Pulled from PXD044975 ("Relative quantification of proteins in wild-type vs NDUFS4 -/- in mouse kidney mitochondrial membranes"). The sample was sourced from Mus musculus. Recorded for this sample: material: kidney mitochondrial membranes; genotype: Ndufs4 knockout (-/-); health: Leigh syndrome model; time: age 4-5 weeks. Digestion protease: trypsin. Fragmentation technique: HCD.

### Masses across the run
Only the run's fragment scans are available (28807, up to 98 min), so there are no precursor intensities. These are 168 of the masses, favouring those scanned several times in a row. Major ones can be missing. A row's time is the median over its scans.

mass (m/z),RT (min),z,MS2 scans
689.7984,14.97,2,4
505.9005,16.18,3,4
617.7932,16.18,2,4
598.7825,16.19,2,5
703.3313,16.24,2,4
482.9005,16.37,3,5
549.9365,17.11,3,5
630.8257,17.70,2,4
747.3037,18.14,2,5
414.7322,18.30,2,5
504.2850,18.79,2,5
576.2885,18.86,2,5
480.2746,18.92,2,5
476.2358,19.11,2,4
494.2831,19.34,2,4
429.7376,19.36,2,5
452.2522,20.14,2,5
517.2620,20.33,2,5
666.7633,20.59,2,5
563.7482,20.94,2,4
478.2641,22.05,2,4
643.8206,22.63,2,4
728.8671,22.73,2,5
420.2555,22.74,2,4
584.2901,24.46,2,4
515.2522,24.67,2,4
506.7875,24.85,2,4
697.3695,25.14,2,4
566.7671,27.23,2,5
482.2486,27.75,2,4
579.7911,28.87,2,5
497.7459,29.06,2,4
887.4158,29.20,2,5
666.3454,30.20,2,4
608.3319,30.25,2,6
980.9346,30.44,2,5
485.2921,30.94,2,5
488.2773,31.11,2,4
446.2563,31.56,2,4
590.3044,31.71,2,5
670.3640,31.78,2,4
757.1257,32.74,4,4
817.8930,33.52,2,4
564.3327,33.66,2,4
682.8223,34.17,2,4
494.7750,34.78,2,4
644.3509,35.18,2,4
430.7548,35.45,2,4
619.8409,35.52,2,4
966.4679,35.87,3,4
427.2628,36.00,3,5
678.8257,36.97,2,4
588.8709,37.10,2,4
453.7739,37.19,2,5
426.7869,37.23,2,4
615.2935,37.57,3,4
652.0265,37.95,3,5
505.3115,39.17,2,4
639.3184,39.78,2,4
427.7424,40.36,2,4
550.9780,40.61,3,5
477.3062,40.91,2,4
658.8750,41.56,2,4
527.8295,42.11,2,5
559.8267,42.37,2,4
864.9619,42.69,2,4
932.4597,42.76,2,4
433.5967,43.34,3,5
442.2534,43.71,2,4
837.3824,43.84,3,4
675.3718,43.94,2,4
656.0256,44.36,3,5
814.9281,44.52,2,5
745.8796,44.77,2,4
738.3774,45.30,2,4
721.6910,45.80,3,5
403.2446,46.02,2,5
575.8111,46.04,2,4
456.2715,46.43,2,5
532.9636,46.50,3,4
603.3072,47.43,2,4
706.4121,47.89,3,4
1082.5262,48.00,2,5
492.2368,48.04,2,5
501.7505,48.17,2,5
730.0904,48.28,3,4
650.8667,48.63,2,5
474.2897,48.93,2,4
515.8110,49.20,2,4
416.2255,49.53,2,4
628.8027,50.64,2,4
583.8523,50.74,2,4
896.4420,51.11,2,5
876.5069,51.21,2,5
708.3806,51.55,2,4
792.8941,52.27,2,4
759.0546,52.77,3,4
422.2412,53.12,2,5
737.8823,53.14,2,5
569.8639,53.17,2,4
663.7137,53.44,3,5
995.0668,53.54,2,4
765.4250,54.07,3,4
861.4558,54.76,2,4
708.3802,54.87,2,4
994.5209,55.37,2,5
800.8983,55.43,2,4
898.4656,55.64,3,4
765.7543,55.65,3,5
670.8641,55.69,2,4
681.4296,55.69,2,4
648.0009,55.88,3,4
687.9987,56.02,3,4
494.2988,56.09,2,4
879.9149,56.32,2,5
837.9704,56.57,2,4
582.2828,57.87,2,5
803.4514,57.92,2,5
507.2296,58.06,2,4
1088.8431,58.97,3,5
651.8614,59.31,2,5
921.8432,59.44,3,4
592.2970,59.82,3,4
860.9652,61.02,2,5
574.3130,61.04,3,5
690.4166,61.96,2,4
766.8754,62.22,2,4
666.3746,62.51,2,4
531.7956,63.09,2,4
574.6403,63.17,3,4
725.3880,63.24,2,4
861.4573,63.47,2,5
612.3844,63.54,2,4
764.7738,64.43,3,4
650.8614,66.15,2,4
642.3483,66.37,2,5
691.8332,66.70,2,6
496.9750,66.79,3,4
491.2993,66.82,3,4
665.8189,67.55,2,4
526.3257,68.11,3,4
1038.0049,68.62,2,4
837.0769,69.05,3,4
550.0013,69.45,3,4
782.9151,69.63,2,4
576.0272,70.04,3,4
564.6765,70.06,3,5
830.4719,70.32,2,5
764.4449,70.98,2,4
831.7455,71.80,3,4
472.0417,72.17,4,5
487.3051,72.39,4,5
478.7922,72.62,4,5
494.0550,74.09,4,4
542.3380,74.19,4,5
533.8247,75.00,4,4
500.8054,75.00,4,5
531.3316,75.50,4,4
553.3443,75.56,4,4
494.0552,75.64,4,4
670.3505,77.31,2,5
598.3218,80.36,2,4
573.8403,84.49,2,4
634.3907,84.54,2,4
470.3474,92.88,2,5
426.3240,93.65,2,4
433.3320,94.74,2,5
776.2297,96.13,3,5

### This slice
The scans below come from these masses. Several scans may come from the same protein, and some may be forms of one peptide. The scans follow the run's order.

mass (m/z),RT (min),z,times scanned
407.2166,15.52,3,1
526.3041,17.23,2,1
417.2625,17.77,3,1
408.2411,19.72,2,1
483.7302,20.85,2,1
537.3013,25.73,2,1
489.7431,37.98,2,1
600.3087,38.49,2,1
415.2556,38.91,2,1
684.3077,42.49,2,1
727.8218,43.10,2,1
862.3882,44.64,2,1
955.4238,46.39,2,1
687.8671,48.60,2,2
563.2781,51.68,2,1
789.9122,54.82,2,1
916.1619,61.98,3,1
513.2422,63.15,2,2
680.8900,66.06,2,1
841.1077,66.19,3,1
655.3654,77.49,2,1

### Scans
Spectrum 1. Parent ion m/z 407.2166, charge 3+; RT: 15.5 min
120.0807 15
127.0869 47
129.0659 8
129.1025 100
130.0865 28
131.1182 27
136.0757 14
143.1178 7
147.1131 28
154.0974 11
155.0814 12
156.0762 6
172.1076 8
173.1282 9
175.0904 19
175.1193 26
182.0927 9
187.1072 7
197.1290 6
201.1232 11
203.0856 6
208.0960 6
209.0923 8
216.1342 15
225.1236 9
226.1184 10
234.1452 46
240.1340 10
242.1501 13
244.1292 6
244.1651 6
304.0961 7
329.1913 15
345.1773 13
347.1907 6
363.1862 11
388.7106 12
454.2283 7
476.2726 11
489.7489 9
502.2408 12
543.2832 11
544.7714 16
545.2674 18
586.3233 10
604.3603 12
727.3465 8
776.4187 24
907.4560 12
Matched peaks: {"147.1131": "y1 +K", "234.1452": "y2 +S", "363.1862": "y3 +E", "476.2726": "y4 +I", "604.3603": "y5 +K", "776.4187": "y7 +GD", "388.7106": "y7(2+)", "907.4560": "y8 +M", "454.2283": "y8(2+)", "489.7489": "y9(2+) +A", "242.1501": "b2 +IQ", "129.1025": "y1-18", "130.0865": "y1-17", "216.1342": "y2-18", "345.1773": "y3-18", "544.7714": "y10-18(2+)", "545.2674": "y10-17(2+)", "225.1236": "b2-17", "727.3465": "b7-17", "304.0961": "int. MGD"}
Ranked matches:
  IQAMGDKIESK, 0.99
From: Propionyl-CoA carboxylase alpha chain, mitochondrial (Pcca, Q91ZA3)

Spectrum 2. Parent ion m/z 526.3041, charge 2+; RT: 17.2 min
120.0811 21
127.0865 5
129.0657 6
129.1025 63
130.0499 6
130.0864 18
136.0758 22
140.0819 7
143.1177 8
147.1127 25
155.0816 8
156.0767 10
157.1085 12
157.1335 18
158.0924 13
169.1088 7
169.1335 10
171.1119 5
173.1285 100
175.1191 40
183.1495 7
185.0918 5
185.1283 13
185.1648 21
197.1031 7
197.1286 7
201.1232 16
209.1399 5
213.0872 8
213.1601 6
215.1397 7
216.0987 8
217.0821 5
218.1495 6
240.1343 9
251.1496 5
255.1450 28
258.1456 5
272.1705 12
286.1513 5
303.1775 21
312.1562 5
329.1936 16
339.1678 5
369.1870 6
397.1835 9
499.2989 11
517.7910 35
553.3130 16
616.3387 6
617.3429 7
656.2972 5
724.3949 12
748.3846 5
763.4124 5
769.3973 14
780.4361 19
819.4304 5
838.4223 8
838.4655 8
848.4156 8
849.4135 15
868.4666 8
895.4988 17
Matched peaks: {"175.1191": "y1 +R", "272.1705": "y2 +P", "499.2989": "y4 +IN", "895.4988": "y8", "553.3130": "b5", "780.4361": "b7 +IN", "157.1085": "y1-18", "158.0924": "y1-17", "255.1450": "y2-17", "369.1870": "y3-17", "724.3949": "y6-17", "197.1031": "b2-17", "763.4124": "b7-17", "517.7910": "parent-17(2+)"}
Ranked matches:
  RGPIEINPR, 0.99
From: Quinone oxidoreductase (Cryz, P47199)

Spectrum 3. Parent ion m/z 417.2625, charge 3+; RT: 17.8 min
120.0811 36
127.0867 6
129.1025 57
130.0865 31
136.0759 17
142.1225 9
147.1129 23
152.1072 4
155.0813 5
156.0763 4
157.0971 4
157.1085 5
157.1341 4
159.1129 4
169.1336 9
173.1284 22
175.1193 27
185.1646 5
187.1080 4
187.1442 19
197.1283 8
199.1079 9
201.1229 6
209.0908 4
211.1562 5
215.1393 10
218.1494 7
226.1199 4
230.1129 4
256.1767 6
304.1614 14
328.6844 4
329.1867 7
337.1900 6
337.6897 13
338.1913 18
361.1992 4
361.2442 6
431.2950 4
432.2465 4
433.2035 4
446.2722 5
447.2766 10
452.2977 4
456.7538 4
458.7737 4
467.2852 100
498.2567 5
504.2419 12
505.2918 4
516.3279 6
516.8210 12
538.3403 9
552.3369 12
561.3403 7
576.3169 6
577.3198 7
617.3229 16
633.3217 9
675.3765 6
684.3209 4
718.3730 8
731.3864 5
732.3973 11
Matched peaks: {"147.1129": "y1 +K", "218.1494": "y2 +A", "159.1129": "y3(2+) +V", "432.2465": "y4 +D", "256.1767": "b2 +RV", "452.2977": "b4 +PV", "361.2442": "b6(2+) +IR", "467.2852": "b8(2+) +PD", "516.8210": "b9(2+) +V", "552.3369": "b10(2+) +A", "129.1025": "y1-18", "130.0865": "y1-17", "201.1229": "y2-17", "538.3403": "y10-18(2+)", "120.0811": "b2-17(2+)", "458.7737": "b8-17(2+)"}
Ranked matches:
  RVPVIRPDVAK, 0.99
From: Propionyl-CoA carboxylase alpha chain, mitochondrial (Pcca, Q91ZA3)

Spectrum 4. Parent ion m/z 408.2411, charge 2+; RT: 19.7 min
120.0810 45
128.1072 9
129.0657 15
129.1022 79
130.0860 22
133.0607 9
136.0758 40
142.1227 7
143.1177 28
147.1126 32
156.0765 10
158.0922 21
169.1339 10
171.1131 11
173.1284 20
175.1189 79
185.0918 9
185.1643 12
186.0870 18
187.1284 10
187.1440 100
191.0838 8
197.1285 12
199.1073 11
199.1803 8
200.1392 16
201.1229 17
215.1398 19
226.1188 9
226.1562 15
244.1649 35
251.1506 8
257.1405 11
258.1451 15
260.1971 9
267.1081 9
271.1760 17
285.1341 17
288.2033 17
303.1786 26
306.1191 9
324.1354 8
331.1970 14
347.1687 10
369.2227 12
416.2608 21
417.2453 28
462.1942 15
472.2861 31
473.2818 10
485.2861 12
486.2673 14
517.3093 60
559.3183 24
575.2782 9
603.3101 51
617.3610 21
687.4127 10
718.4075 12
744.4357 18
Matched peaks: {"175.1189": "y1 +R", "303.1786": "y3 +GA", "416.2608": "y4 +L", "517.3093": "y5 +T", "687.4127": "y7 +GL", "744.4357": "y8 +G", "129.0657": "b2 +AG", "186.0870": "b3 +G", "158.0922": "a3"}
Ranked matches:
  AGGLTLGAR, 0.98
From: NADH dehydrogenase [ubiquinone] 1 alpha subcomplex subunit 11 (Ndufa11, Q9D8B4)

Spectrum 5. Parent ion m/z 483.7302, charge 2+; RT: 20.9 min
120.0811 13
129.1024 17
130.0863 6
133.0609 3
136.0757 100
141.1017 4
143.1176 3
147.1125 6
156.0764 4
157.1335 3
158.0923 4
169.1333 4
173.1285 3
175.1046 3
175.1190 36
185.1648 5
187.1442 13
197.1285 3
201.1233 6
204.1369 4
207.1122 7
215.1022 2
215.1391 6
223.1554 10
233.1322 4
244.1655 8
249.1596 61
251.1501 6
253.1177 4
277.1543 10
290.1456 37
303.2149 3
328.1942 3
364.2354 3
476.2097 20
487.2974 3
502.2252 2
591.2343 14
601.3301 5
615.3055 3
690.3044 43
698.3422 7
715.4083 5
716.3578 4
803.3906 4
Matched peaks: {"175.1190": "y1 +R", "290.1456": "y2 +D", "476.2097": "y4 +AD", "591.2343": "y5 +D", "690.3044": "y6 +V", "803.3906": "y7 +I", "277.1543": "b2 +YI", "158.0923": "y1-17", "249.1596": "a2", "215.1022": "int. VD", "136.0757": "immonium Y"}
Ranked matches:
  YIVDADDR, 0.99
From: Basigin (Bsg, P18572)

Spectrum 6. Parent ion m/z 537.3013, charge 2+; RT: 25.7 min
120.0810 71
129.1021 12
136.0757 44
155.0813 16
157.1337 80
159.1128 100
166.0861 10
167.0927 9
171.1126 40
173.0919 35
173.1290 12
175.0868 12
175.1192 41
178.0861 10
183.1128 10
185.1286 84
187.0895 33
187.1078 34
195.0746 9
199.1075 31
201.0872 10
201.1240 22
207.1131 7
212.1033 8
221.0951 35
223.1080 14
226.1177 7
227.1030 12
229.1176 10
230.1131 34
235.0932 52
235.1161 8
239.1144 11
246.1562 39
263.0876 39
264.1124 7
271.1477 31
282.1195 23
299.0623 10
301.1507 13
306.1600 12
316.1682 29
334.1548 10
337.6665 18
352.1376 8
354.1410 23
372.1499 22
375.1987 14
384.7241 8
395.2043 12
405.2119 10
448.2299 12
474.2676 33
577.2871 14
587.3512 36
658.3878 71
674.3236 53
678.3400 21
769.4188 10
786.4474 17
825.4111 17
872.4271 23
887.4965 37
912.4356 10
Matched peaks: {"175.1192": "y1 +R", "246.1562": "y2 +A", "375.1987": "y3 +E", "474.2676": "y4 +V", "587.3512": "y5 +I", "658.3878": "y6 +A", "786.4474": "y7 +Q", "887.4965": "y8 +T", "187.1078": "b2 +SV", "769.4188": "y7-17", "384.7241": "y7-18(2+)", "159.1128": "a2", "301.1507": "int. TQA"}
Ranked matches:
  SVTQAIVEAR, 0.99
From: Cadherin-related family member 5 (Cdhr5, Q8VHF2)

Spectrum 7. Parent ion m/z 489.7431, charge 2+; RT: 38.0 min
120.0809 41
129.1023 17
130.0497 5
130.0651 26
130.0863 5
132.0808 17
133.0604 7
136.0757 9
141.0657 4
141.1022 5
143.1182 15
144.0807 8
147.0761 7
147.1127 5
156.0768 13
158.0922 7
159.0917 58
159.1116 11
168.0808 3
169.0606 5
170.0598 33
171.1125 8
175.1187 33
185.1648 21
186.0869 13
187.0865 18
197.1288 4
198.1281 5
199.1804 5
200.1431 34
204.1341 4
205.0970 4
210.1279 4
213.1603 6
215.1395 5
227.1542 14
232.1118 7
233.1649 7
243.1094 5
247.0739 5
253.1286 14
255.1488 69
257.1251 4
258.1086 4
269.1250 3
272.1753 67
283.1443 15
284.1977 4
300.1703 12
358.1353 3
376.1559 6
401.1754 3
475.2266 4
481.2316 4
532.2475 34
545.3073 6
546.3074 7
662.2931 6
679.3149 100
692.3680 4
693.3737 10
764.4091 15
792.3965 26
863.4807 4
Matched peaks: {"175.1187": "y1 +R", "475.2266": "y4 +GNE", "532.2475": "y5 +G", "679.3149": "y6 +F", "792.3965": "y7 +L", "300.1703": "b2 +WL", "158.0922": "y1-17", "401.1754": "y3-17", "662.2931": "y6-17", "272.1753": "a2", "481.2316": "parent-17(2+)", "205.0970": "int. FG", "358.1353": "int. GGNE", "120.0809": "immonium F", "159.0917": "immonium W"}
Ranked matches:
  WLFGGNER, 0.99
From: Glycine N-acyltransferase (Glyat, Q91XE0)

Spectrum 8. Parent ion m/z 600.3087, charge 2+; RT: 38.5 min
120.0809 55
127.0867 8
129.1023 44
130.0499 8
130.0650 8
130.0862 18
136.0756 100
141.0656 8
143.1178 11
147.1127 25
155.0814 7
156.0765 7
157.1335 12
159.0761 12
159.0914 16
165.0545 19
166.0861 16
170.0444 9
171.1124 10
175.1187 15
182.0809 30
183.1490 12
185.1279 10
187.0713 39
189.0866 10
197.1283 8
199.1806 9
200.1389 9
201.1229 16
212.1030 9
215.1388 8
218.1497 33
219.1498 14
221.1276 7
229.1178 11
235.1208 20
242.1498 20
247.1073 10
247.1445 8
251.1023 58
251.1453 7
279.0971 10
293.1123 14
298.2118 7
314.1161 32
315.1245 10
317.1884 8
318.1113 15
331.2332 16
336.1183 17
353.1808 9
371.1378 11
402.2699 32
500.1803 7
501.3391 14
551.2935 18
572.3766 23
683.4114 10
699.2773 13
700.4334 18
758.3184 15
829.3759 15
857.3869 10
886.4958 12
Matched peaks: {"147.1127": "y1 +K", "218.1497": "y2 +A", "331.2332": "y3 +L", "402.2699": "y4 +A", "501.3391": "y5 +V", "572.3766": "y6 +A", "700.4334": "y7 +Q", "886.4958": "y9 +GE", "314.1161": "b3 +(-17.03)-QAM", "371.1378": "b4 +G", "500.1803": "b5 +E", "699.2773": "b7 +QA", "129.1023": "y1-18", "130.0862": "y1-17", "200.1389": "y2-18", "201.1229": "y2-17", "683.4114": "y7-17", "155.0814": "a2", "242.1498": "int. AVA", "318.1113": "int. MGE"}
Ranked matches:
  (-17.03)-QAMGEQAVALAK, 0.99
From: Propionyl-CoA carboxylase alpha chain, mitochondrial (Pcca, Q91ZA3)

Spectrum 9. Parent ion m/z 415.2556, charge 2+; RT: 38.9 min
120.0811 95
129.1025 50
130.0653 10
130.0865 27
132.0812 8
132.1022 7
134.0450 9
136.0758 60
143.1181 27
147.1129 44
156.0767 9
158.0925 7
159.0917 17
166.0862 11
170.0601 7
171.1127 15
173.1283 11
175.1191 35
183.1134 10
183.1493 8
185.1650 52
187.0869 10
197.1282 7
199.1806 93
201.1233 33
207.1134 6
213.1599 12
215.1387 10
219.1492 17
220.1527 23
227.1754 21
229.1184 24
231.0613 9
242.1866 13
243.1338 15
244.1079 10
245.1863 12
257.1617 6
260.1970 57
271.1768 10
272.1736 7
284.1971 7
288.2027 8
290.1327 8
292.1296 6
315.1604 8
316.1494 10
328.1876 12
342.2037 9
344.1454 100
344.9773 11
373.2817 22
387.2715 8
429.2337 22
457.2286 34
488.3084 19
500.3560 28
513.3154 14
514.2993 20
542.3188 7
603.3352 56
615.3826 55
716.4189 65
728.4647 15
Matched peaks: {"132.1022": "y1 +L", "245.1863": "y2 +I", "373.2817": "y3 +K", "488.3084": "y4 +D", "603.3352": "y5 +D", "716.4189": "y6 +L", "227.1754": "b2 +LL", "342.2037": "b3 +D", "457.2286": "b4 +D", "199.1806": "a2", "429.2337": "a4", "344.1454": "int. LDD"}
Ranked matches:
  LLDDKIL, 0.45
  ILDDKLI, 0.45
  LLDELVK, 0.10
From: Double-strand-break repair protein rad21 homolog (Rad21, Q61550) (or a close relative)

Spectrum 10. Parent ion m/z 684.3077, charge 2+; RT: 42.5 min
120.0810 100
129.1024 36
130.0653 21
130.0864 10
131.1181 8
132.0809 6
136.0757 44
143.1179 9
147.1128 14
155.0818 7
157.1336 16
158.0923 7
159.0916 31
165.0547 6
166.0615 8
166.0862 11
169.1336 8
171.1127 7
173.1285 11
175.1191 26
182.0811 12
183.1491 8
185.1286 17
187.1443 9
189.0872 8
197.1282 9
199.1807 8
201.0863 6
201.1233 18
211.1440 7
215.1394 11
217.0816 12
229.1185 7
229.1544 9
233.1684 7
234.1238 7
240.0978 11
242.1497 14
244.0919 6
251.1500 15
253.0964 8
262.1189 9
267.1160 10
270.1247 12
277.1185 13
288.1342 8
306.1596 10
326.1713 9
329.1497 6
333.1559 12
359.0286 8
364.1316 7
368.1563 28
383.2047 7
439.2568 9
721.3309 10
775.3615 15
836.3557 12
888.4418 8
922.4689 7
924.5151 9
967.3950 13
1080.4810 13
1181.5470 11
Matched peaks: {"175.1191": "y1 +R", "306.1596": "y2 +M", "721.3309": "y6", "836.3557": "y7 +D", "967.3950": "y8 +M", "1080.4810": "y9 +L", "288.1342": "b2 +WT", "158.0923": "y1-17", "270.1247": "b2-18", "383.2047": "b3-18", "159.0916": "immonium W"}
Ranked matches:
  WTLMDQTGEMR, 0.99
From: Glycine N-acyltransferase (Glyat, Q91XE0)

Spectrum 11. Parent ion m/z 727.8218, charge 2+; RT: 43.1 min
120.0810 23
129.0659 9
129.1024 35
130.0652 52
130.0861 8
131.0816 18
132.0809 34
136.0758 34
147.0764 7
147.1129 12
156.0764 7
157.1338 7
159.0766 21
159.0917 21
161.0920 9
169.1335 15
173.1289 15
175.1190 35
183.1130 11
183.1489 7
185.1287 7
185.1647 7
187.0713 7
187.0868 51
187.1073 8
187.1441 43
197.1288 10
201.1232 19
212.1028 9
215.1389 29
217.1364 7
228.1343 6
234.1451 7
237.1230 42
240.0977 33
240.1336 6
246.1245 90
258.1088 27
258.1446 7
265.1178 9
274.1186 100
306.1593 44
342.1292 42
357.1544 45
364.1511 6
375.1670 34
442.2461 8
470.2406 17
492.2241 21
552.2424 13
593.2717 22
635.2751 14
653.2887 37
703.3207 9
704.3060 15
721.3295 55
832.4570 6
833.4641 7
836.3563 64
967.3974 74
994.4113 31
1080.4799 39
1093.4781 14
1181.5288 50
Relative to scan 10, this peptide measures about 87.03 Da heavier. Recurring here: that scan's y1, y2, y6, y7, y8 and y9. Shifted by that mass: that scan's b2 to 375.1670 (b3 here).
Matched peaks: {"175.1190": "y1 +R", "306.1593": "y2 +M", "492.2241": "y4 +GE", "593.2717": "y5 +T", "721.3295": "y6 +Q", "836.3563": "y7 +D", "967.3974": "y8 +M", "1080.4799": "y9 +L", "1181.5288": "y10 +T", "274.1186": "b2 +SW", "375.1670": "b3 +T", "703.3207": "y6-18", "704.3060": "y6-17", "357.1544": "b3-18", "470.2406": "b4-18", "246.1245": "a2", "131.0816": "int. TG-28", "159.0766": "int. TG", "187.0713": "int. GE", "187.1441": "int. TL-28", "197.1288": "int. TL-18", "215.1389": "int. TL", "159.0917": "immonium W"}
Ranked matches:
  SWTLMDQTGEMR, 0.99
From: Glycine N-acyltransferase (Glyat, Q91XE0)

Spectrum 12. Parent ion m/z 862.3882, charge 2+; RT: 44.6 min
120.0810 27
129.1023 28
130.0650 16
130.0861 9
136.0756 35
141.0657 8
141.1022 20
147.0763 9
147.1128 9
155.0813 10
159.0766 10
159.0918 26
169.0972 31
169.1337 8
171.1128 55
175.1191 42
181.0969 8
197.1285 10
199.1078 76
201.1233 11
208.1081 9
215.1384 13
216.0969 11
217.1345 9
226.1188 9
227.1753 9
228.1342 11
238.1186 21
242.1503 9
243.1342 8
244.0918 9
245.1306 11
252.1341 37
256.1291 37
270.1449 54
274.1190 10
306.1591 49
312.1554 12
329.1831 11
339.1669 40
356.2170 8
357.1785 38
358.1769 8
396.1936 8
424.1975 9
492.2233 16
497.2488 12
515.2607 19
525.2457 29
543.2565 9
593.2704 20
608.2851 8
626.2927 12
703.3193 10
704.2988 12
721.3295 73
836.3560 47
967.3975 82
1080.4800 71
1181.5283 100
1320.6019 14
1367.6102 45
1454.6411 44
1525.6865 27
Relative to scan 11, the neutral mass is about 269.13 Da heavier. Recurring here: that scan's y2, y4, y5, y6, y7, y8, y9 and y10. Moved by the same mass: that scan's b2 to 543.2565 (b5 here).
Matched peaks: {"175.1191": "y1 +R", "306.1591": "y2 +M", "492.2233": "y4 +GE", "593.2704": "y5 +T", "721.3295": "y6 +Q", "836.3560": "y7 +D", "967.3975": "y8 +M", "1080.4800": "y9 +L", "1181.5283": "y10 +T", "1367.6102": "y11 +W", "1454.6411": "y12 +S", "1525.6865": "y13 +A", "199.1078": "b2 +TP", "270.1449": "b3 +A", "357.1785": "b4 +S", "543.2565": "b5 +W", "703.3193": "y6-18", "704.2988": "y6-17", "181.0969": "b2-18", "252.1341": "b3-18", "339.1669": "b4-18", "525.2457": "b5-18", "626.2927": "b6-18", "171.1128": "a2", "242.1503": "a3", "329.1831": "a4", "515.2607": "a5", "141.0657": "int. AS-18", "141.1022": "int. PA-28", "159.0766": "int. AS", "169.0972": "int. PA", "197.1285": "int. TL-18", "215.1384": "int. TL", "216.0969": "int. DQ-28", "238.1186": "int. PAS-18", "244.0918": "int. DQ", "245.1306": "int. LM", "256.1291": "int. PAS", "274.1190": "int. SW", "159.0918": "immonium W"}
Ranked matches:
  TPASWTLMDQTGEMR, 0.90
From: Glycine N-acyltransferase (Glyat, Q91XE0)

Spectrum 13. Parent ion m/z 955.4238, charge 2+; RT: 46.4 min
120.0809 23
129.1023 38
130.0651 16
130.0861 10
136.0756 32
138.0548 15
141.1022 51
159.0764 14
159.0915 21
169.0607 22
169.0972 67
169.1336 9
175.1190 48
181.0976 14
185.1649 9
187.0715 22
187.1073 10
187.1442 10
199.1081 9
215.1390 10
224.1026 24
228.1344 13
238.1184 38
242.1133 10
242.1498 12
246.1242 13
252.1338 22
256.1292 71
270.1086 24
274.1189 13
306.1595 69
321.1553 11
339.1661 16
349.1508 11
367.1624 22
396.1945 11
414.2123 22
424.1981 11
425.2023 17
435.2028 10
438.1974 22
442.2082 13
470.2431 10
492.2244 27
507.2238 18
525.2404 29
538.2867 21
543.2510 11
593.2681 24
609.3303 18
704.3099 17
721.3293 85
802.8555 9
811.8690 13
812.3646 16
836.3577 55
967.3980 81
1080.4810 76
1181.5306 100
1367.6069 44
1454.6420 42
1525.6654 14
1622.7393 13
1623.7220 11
Compared with scan 12, the neutral mass is about 186.07 Da heavier. Recurring here: scan 12's y6, y7, y8, y9, y10, y11, y12 and y13.
Matched peaks: {"175.1190": "y1 +R", "306.1595": "y2 +M", "435.2028": "y3 +E", "492.2244": "y4 +G", "593.2681": "y5 +T", "721.3293": "y6 +Q", "836.3577": "y7 +D", "967.3980": "y8 +M", "1080.4810": "y9 +L", "1181.5306": "y10 +T", "1367.6069": "y11 +W", "1454.6420": "y12 +S", "1525.6654": "y13 +A", "1622.7393": "y14 +P", "811.8690": "y14(2+)", "187.0715": "b2 +EG", "704.3099": "y6-17", "169.0607": "b2-18", "270.1086": "b3-18", "367.1624": "b4-18", "438.1974": "b5-18", "812.3646": "b8-18", "159.0764": "a2", "141.1022": "int. PA-28", "169.0972": "int. PA", "181.0976": "int. TP-18", "187.1442": "int. TL-28", "199.1081": "int. TP", "215.1390": "int. TL", "238.1184": "int. GTP-18", "246.1242": "int. SW-28", "256.1292": "int. GTP", "274.1189": "int. SW", "442.2082": "int. PASW", "159.0915": "immonium W"}
Ranked matches:
  EGTPASWTLMDQTGEMR, 0.99
From: Glycine N-acyltransferase (Glyat, Q91XE0)

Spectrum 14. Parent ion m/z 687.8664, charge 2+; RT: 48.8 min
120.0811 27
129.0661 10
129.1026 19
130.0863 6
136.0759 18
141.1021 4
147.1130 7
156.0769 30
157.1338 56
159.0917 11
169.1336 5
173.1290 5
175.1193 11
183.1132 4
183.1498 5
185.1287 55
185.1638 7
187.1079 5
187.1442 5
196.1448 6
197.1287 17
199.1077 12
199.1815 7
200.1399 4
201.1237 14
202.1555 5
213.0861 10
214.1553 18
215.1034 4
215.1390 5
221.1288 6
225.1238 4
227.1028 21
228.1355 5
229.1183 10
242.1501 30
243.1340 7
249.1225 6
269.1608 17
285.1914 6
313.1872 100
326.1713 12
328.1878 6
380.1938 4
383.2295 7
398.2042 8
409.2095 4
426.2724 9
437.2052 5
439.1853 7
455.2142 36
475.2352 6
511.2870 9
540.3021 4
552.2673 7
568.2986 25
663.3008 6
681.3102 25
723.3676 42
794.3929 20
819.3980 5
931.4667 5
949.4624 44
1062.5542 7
Matched peaks: {"156.0769": "y1 +H", "269.1608": "y2 +I", "398.2042": "y3 +E", "511.2870": "y4 +L", "723.3676": "y6 +PD", "949.4624": "y8 +PE", "475.2352": "y8(2+)", "1062.5542": "y9 +L", "185.1287": "b2 +AL", "313.1872": "b3 +Q", "426.2724": "b4 +L", "380.1938": "y3-18", "157.1338": "a2", "285.1914": "a3", "199.1077": "int. PE-28", "201.1237": "int. DL-28", "213.0861": "int. PD", "214.1553": "int. LQ-28", "215.1390": "int. LE-28", "225.1238": "int. LE-18", "227.1028": "int. PE", "229.1183": "int. DL", "242.1501": "int. LQ", "243.1340": "int. LE", "326.1713": "int. PDL", "439.1853": "int. PEPD", "455.2142": "int. EPDL", "552.2673": "int. PEPDL", "568.2986": "int. PDLEI", "681.3102": "int. PEPDLE"}
Ranked matches:
  ALQLPEPDLEIH, 0.99
From: Transmembrane protein 126A (Tmem126a, Q9D8Y1)

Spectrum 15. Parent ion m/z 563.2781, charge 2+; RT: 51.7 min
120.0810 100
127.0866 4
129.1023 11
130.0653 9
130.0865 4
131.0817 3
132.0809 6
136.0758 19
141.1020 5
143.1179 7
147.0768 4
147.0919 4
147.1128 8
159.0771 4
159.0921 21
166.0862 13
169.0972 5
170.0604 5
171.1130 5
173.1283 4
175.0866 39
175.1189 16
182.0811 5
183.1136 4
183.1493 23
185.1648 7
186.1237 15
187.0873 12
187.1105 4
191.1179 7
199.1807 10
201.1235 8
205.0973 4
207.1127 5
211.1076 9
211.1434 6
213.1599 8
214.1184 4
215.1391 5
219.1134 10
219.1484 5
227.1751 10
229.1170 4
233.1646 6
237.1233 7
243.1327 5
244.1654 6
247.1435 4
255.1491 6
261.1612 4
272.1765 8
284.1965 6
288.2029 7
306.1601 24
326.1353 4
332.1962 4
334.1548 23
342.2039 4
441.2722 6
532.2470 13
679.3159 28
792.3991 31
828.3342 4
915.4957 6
Compared with scan 7, the neutral mass is about 147.07 Da heavier. Recurring here: scan 7's y1, y5, y6 and y7.
Matched peaks: {"175.1189": "y1 +R", "532.2470": "y5", "679.3159": "y6 +F", "792.3991": "y7 +L", "334.1548": "b2 +FW", "306.1601": "a2", "120.0810": "immonium F", "159.0921": "immonium W"}
Ranked matches:
  FWLFGGNER, 0.98
From: Glycine N-acyltransferase (Glyat, Q91XE0)

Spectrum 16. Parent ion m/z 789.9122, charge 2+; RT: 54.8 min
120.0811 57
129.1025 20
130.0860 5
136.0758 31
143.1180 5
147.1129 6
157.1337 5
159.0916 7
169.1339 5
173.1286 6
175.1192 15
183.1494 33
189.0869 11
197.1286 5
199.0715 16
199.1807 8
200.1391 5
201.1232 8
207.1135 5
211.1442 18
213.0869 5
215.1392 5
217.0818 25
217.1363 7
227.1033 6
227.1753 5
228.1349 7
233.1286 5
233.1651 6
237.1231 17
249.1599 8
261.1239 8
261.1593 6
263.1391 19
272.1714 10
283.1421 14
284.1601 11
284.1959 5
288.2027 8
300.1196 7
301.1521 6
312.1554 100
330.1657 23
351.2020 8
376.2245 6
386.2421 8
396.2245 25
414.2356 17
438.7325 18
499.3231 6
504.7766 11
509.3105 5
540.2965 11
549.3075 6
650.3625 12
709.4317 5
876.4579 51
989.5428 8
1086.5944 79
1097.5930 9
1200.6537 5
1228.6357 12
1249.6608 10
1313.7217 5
Matched peaks: {"175.1192": "y1 +R", "650.3625": "y5", "876.4579": "y7 +PE", "438.7325": "y7(2+)", "989.5428": "y8 +L", "1086.5944": "y9 +P", "1249.6608": "y10 +Y", "217.0818": "b2 +DT", "330.1657": "b3 +I", "199.0715": "b2-18", "312.1554": "b3-18", "189.0869": "a2", "183.1494": "int. PL-28", "197.1286": "int. TI-18", "200.1391": "int. LN-28", "211.1442": "int. PL", "215.1392": "int. TI", "227.1033": "int. PE", "228.1349": "int. LN", "233.1286": "int. YP-28", "261.1239": "int. YP", "120.0811": "immonium F", "136.0758": "immonium Y"}
Ranked matches:
  DTIYPLPETLNFR, 0.99
From: Quinone oxidoreductase (Cryz, P47199)

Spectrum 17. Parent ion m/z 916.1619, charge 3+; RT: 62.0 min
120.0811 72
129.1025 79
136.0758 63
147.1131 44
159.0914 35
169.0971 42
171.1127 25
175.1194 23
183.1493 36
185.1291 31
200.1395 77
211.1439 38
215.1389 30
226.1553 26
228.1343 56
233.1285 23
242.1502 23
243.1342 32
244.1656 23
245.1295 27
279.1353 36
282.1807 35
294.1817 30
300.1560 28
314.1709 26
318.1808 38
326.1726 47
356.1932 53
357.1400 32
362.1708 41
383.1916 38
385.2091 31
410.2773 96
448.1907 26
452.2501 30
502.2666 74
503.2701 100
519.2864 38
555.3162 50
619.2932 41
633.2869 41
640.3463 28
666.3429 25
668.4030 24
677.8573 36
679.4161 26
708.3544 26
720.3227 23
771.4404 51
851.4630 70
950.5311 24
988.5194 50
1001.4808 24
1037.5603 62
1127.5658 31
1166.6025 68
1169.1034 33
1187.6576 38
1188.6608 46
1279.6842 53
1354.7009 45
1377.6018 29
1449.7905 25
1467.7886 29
Matched peaks: {"147.1131": "y1 +K", "294.1817": "y2 +F", "452.2501": "y4 +SA", "679.4161": "y6 +KV", "851.4630": "y8 +GD", "950.5311": "y9 +V", "1037.5603": "y10 +S", "519.2864": "y10(2+)", "1166.6025": "y11 +E", "1279.6842": "y12 +I", "640.3463": "y12(2+)", "1449.7905": "y14 +GI", "988.5194": "y20(2+)", "1169.1034": "y23(2+) +PYT", "226.1553": "b2 +KP", "410.2773": "b4 +AL", "771.4404": "b7 +PYT", "1127.5658": "b11", "1354.7009": "b14 +VAG", "677.8573": "b14(2+)", "1467.7886": "b15 +I", "129.1025": "y1-18", "228.1343": "int. VAG", "242.1502": "int. AGI", "282.1807": "int. PAL", "357.1400": "int. PGSD", "362.1708": "int. PYT", "120.0811": "immonium F", "136.0758": "immonium Y"}
Ranked matches:
  KPALPYTPGSDVAGIIESVGDKVSAFK, 0.99
From: Quinone oxidoreductase (Cryz, P47199)

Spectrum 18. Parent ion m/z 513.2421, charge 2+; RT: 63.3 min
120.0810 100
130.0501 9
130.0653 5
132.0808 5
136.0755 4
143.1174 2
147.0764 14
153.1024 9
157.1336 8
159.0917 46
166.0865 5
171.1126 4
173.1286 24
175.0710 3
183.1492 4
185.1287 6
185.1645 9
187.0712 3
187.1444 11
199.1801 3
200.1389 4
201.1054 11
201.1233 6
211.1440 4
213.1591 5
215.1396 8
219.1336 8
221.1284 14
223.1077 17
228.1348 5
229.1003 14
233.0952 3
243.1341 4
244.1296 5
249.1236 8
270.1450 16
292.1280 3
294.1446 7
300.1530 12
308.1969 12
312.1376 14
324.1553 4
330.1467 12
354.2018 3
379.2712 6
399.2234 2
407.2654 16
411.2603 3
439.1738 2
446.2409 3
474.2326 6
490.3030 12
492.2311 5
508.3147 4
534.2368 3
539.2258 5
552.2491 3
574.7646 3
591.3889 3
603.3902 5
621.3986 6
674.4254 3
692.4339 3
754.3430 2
Matched peaks: {"223.1077": "y2 +FG", "324.1553": "y3 +T", "552.2491": "y5 +PM", "175.0710": "b2 +SS", "474.2326": "b4 +LW", "534.2368": "y5-18", "270.1450": "b3-18", "147.0764": "a2", "446.2409": "a4", "312.1376": "int. PMT-18", "330.1467": "int. PMT", "120.0810": "immonium F", "159.0917": "immonium W"}
Ranked matches:
  SSLWPMTFG, 0.50
From: NADH dehydrogenase [ubiquinone] iron-sulfur protein 7, mitochondrial (Ndufs7, Q9DC70), if the peptide is right

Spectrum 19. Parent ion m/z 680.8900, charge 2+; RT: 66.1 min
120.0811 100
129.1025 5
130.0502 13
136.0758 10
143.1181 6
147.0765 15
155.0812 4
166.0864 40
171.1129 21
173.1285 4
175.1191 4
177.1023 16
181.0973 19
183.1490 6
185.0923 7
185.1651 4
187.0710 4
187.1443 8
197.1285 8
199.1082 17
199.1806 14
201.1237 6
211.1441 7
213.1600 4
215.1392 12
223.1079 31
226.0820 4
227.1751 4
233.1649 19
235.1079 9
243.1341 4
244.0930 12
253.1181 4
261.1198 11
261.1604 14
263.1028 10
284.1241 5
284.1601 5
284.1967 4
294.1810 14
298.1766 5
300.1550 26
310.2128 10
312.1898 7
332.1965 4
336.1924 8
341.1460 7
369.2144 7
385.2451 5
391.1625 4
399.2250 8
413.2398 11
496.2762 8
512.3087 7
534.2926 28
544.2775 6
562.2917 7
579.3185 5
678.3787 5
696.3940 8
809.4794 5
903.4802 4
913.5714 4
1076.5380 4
Matched peaks: {"166.0864": "y1 +F", "223.1079": "y2 +G", "336.1924": "y3 +I", "534.2926": "y5 +PT", "171.1129": "b2 +LG", "300.1550": "b3 +E", "413.2398": "b4 +I", "512.3087": "b5 +V", "696.3940": "b7-18", "809.4794": "b8-18", "143.1181": "a2", "385.2451": "a4", "173.1285": "int. VT-28", "181.0973": "int. PT-18", "183.1490": "int. IP-28", "185.1651": "int. IV-28", "187.0710": "int. GE", "187.1443": "int. TI-28", "197.1285": "int. TI-18", "199.1082": "int. PT", "201.1237": "int. VT", "211.1441": "int. IP", "213.1600": "int. IV", "215.1392": "int. TI", "243.1341": "int. EI", "294.1810": "int. TIP-18", "312.1898": "int. TIP", "369.2144": "int. PTIG", "399.2250": "int. GEIV", "120.0811": "immonium F"}
Ranked matches:
  LGEIVTTIPTIGF, 0.99
From: ADP-ribosylation factor 1 (Arf1, P84078) (or a close relative)

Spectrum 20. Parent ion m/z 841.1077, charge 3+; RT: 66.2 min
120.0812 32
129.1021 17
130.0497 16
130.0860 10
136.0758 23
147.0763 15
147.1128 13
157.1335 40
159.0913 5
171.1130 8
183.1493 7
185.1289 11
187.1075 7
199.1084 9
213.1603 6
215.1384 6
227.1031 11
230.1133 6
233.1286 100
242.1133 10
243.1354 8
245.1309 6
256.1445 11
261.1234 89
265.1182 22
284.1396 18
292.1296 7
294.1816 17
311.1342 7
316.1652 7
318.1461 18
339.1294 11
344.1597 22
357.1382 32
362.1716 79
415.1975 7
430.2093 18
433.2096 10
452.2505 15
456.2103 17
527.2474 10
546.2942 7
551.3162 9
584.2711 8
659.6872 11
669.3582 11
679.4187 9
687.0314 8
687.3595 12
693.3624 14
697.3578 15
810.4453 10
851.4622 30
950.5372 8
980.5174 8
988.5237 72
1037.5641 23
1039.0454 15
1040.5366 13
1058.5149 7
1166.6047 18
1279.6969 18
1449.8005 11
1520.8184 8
Relative to scan 17, this peptide measures about 225.16 Da lighter. The peaks in common include scan 17's y6, y8, y9, y10, y11, y12, y14 and y20(2+).
Matched peaks: {"147.1128": "y1 +K", "294.1816": "y2 +F", "452.2505": "y4 +SA", "551.3162": "y5 +V", "679.4187": "y6 +K", "851.4622": "y8 +GD", "950.5372": "y9 +V", "1037.5641": "y10 +S", "1166.6047": "y11 +E", "1279.6969": "y12 +I", "1449.8005": "y14 +GI", "1520.8184": "y15 +A", "810.4453": "y16(2+) +V", "988.5237": "y20(2+)", "1039.0454": "y21(2+) +T", "185.1289": "b2 +AL", "546.2942": "b5 +PYT", "129.1021": "y1-18", "130.0860": "y1-17", "157.1335": "a2", "242.1133": "int. PGS", "344.1597": "int. PYT-18", "357.1382": "int. PGSD", "362.1716": "int. PYT", "456.2103": "int. PGSDV", "527.2474": "int. PGSDVA", "120.0812": "immonium F", "136.0758": "immonium Y"}
Ranked matches:
  ALPYTPGSDVAGIIESVGDKVSAFK, 0.99
From: Quinone oxidoreductase (Cryz, P47199)

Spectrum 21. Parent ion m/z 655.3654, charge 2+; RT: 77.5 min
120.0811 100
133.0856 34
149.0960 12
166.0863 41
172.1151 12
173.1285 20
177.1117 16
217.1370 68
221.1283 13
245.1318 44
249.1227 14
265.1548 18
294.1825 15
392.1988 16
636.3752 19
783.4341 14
Matched peaks: {"166.0863": "y1 +F", "265.1548": "y2 +V", "245.1318": "b2 +ML", "392.1988": "b3 +F", "217.1370": "a2", "120.0811": "immonium F"}
Ranked matches:
  MLFPTLLQTVF, 0.80
From: Transmembrane protein 126A (Tmem126a, Q9D8Y1), if the peptide is right

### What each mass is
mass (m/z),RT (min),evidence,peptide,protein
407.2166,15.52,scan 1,IQAMGDKIESK,Pcca
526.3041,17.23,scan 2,RGPIEINPR,Cryz
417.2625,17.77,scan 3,RVPVIRPDVAK,Pcca
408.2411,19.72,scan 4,AGGLTLGAR,Ndufa11
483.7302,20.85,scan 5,YIVDADDR,Bsg
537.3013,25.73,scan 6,SVTQAIVEAR,Cdhr5
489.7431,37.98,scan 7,WLFGGNER,Glyat
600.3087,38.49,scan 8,(-17.03)-QAMGEQAVALAK,Pcca
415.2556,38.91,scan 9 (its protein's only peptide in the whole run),LLDDKIL (I or L uncertain),Rad21 (or a close relative) (rests on one peptide)
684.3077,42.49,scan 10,WTLMDQTGEMR,Glyat
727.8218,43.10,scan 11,SWTLMDQTGEMR,Glyat
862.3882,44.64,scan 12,TPASWTLMDQTGEMR,Glyat
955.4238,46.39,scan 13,EGTPASWTLMDQTGEMR,Glyat
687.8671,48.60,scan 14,ALQLPEPDLEIH,Tmem126a
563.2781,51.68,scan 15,FWLFGGNER,Glyat
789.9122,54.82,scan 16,DTIYPLPETLNFR,Cryz
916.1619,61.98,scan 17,KPALPYTPGSDVAGIIESVGDKVSAFK,Cryz
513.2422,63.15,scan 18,SSLWPMTFG (uncertain),"Ndufs7, if the peptide is right"
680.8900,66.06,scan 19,LGEIVTTIPTIGF,Arf1 (or a close relative)
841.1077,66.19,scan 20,ALPYTPGSDVAGIIESVGDKVSAFK,Cryz
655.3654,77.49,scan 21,MLFPTLLQTVF (uncertain),"Tmem126a, if the peptide is right"

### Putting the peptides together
- Scans 1, 3 and 8: 3 peptides of Propionyl-CoA carboxylase alpha chain, mitochondrial (Pcca, Q91ZA3). These scans cover residues 167-177, 310-321 and 544-554 of its 724 residues.
- Scans 2, 16, 17 and 20: 4 peptides of Quinone oxidoreductase (Cryz, P47199). These scans cover residues 62-88, 112-124 and 251-259 of its 331 residues.
- Scans 7, 10, 11, 12, 13 and 15: 6 peptides of Glycine N-acyltransferase (Glyat, Q91XE0). These scans cover residues 184-192 and 213-229 of its 296 residues.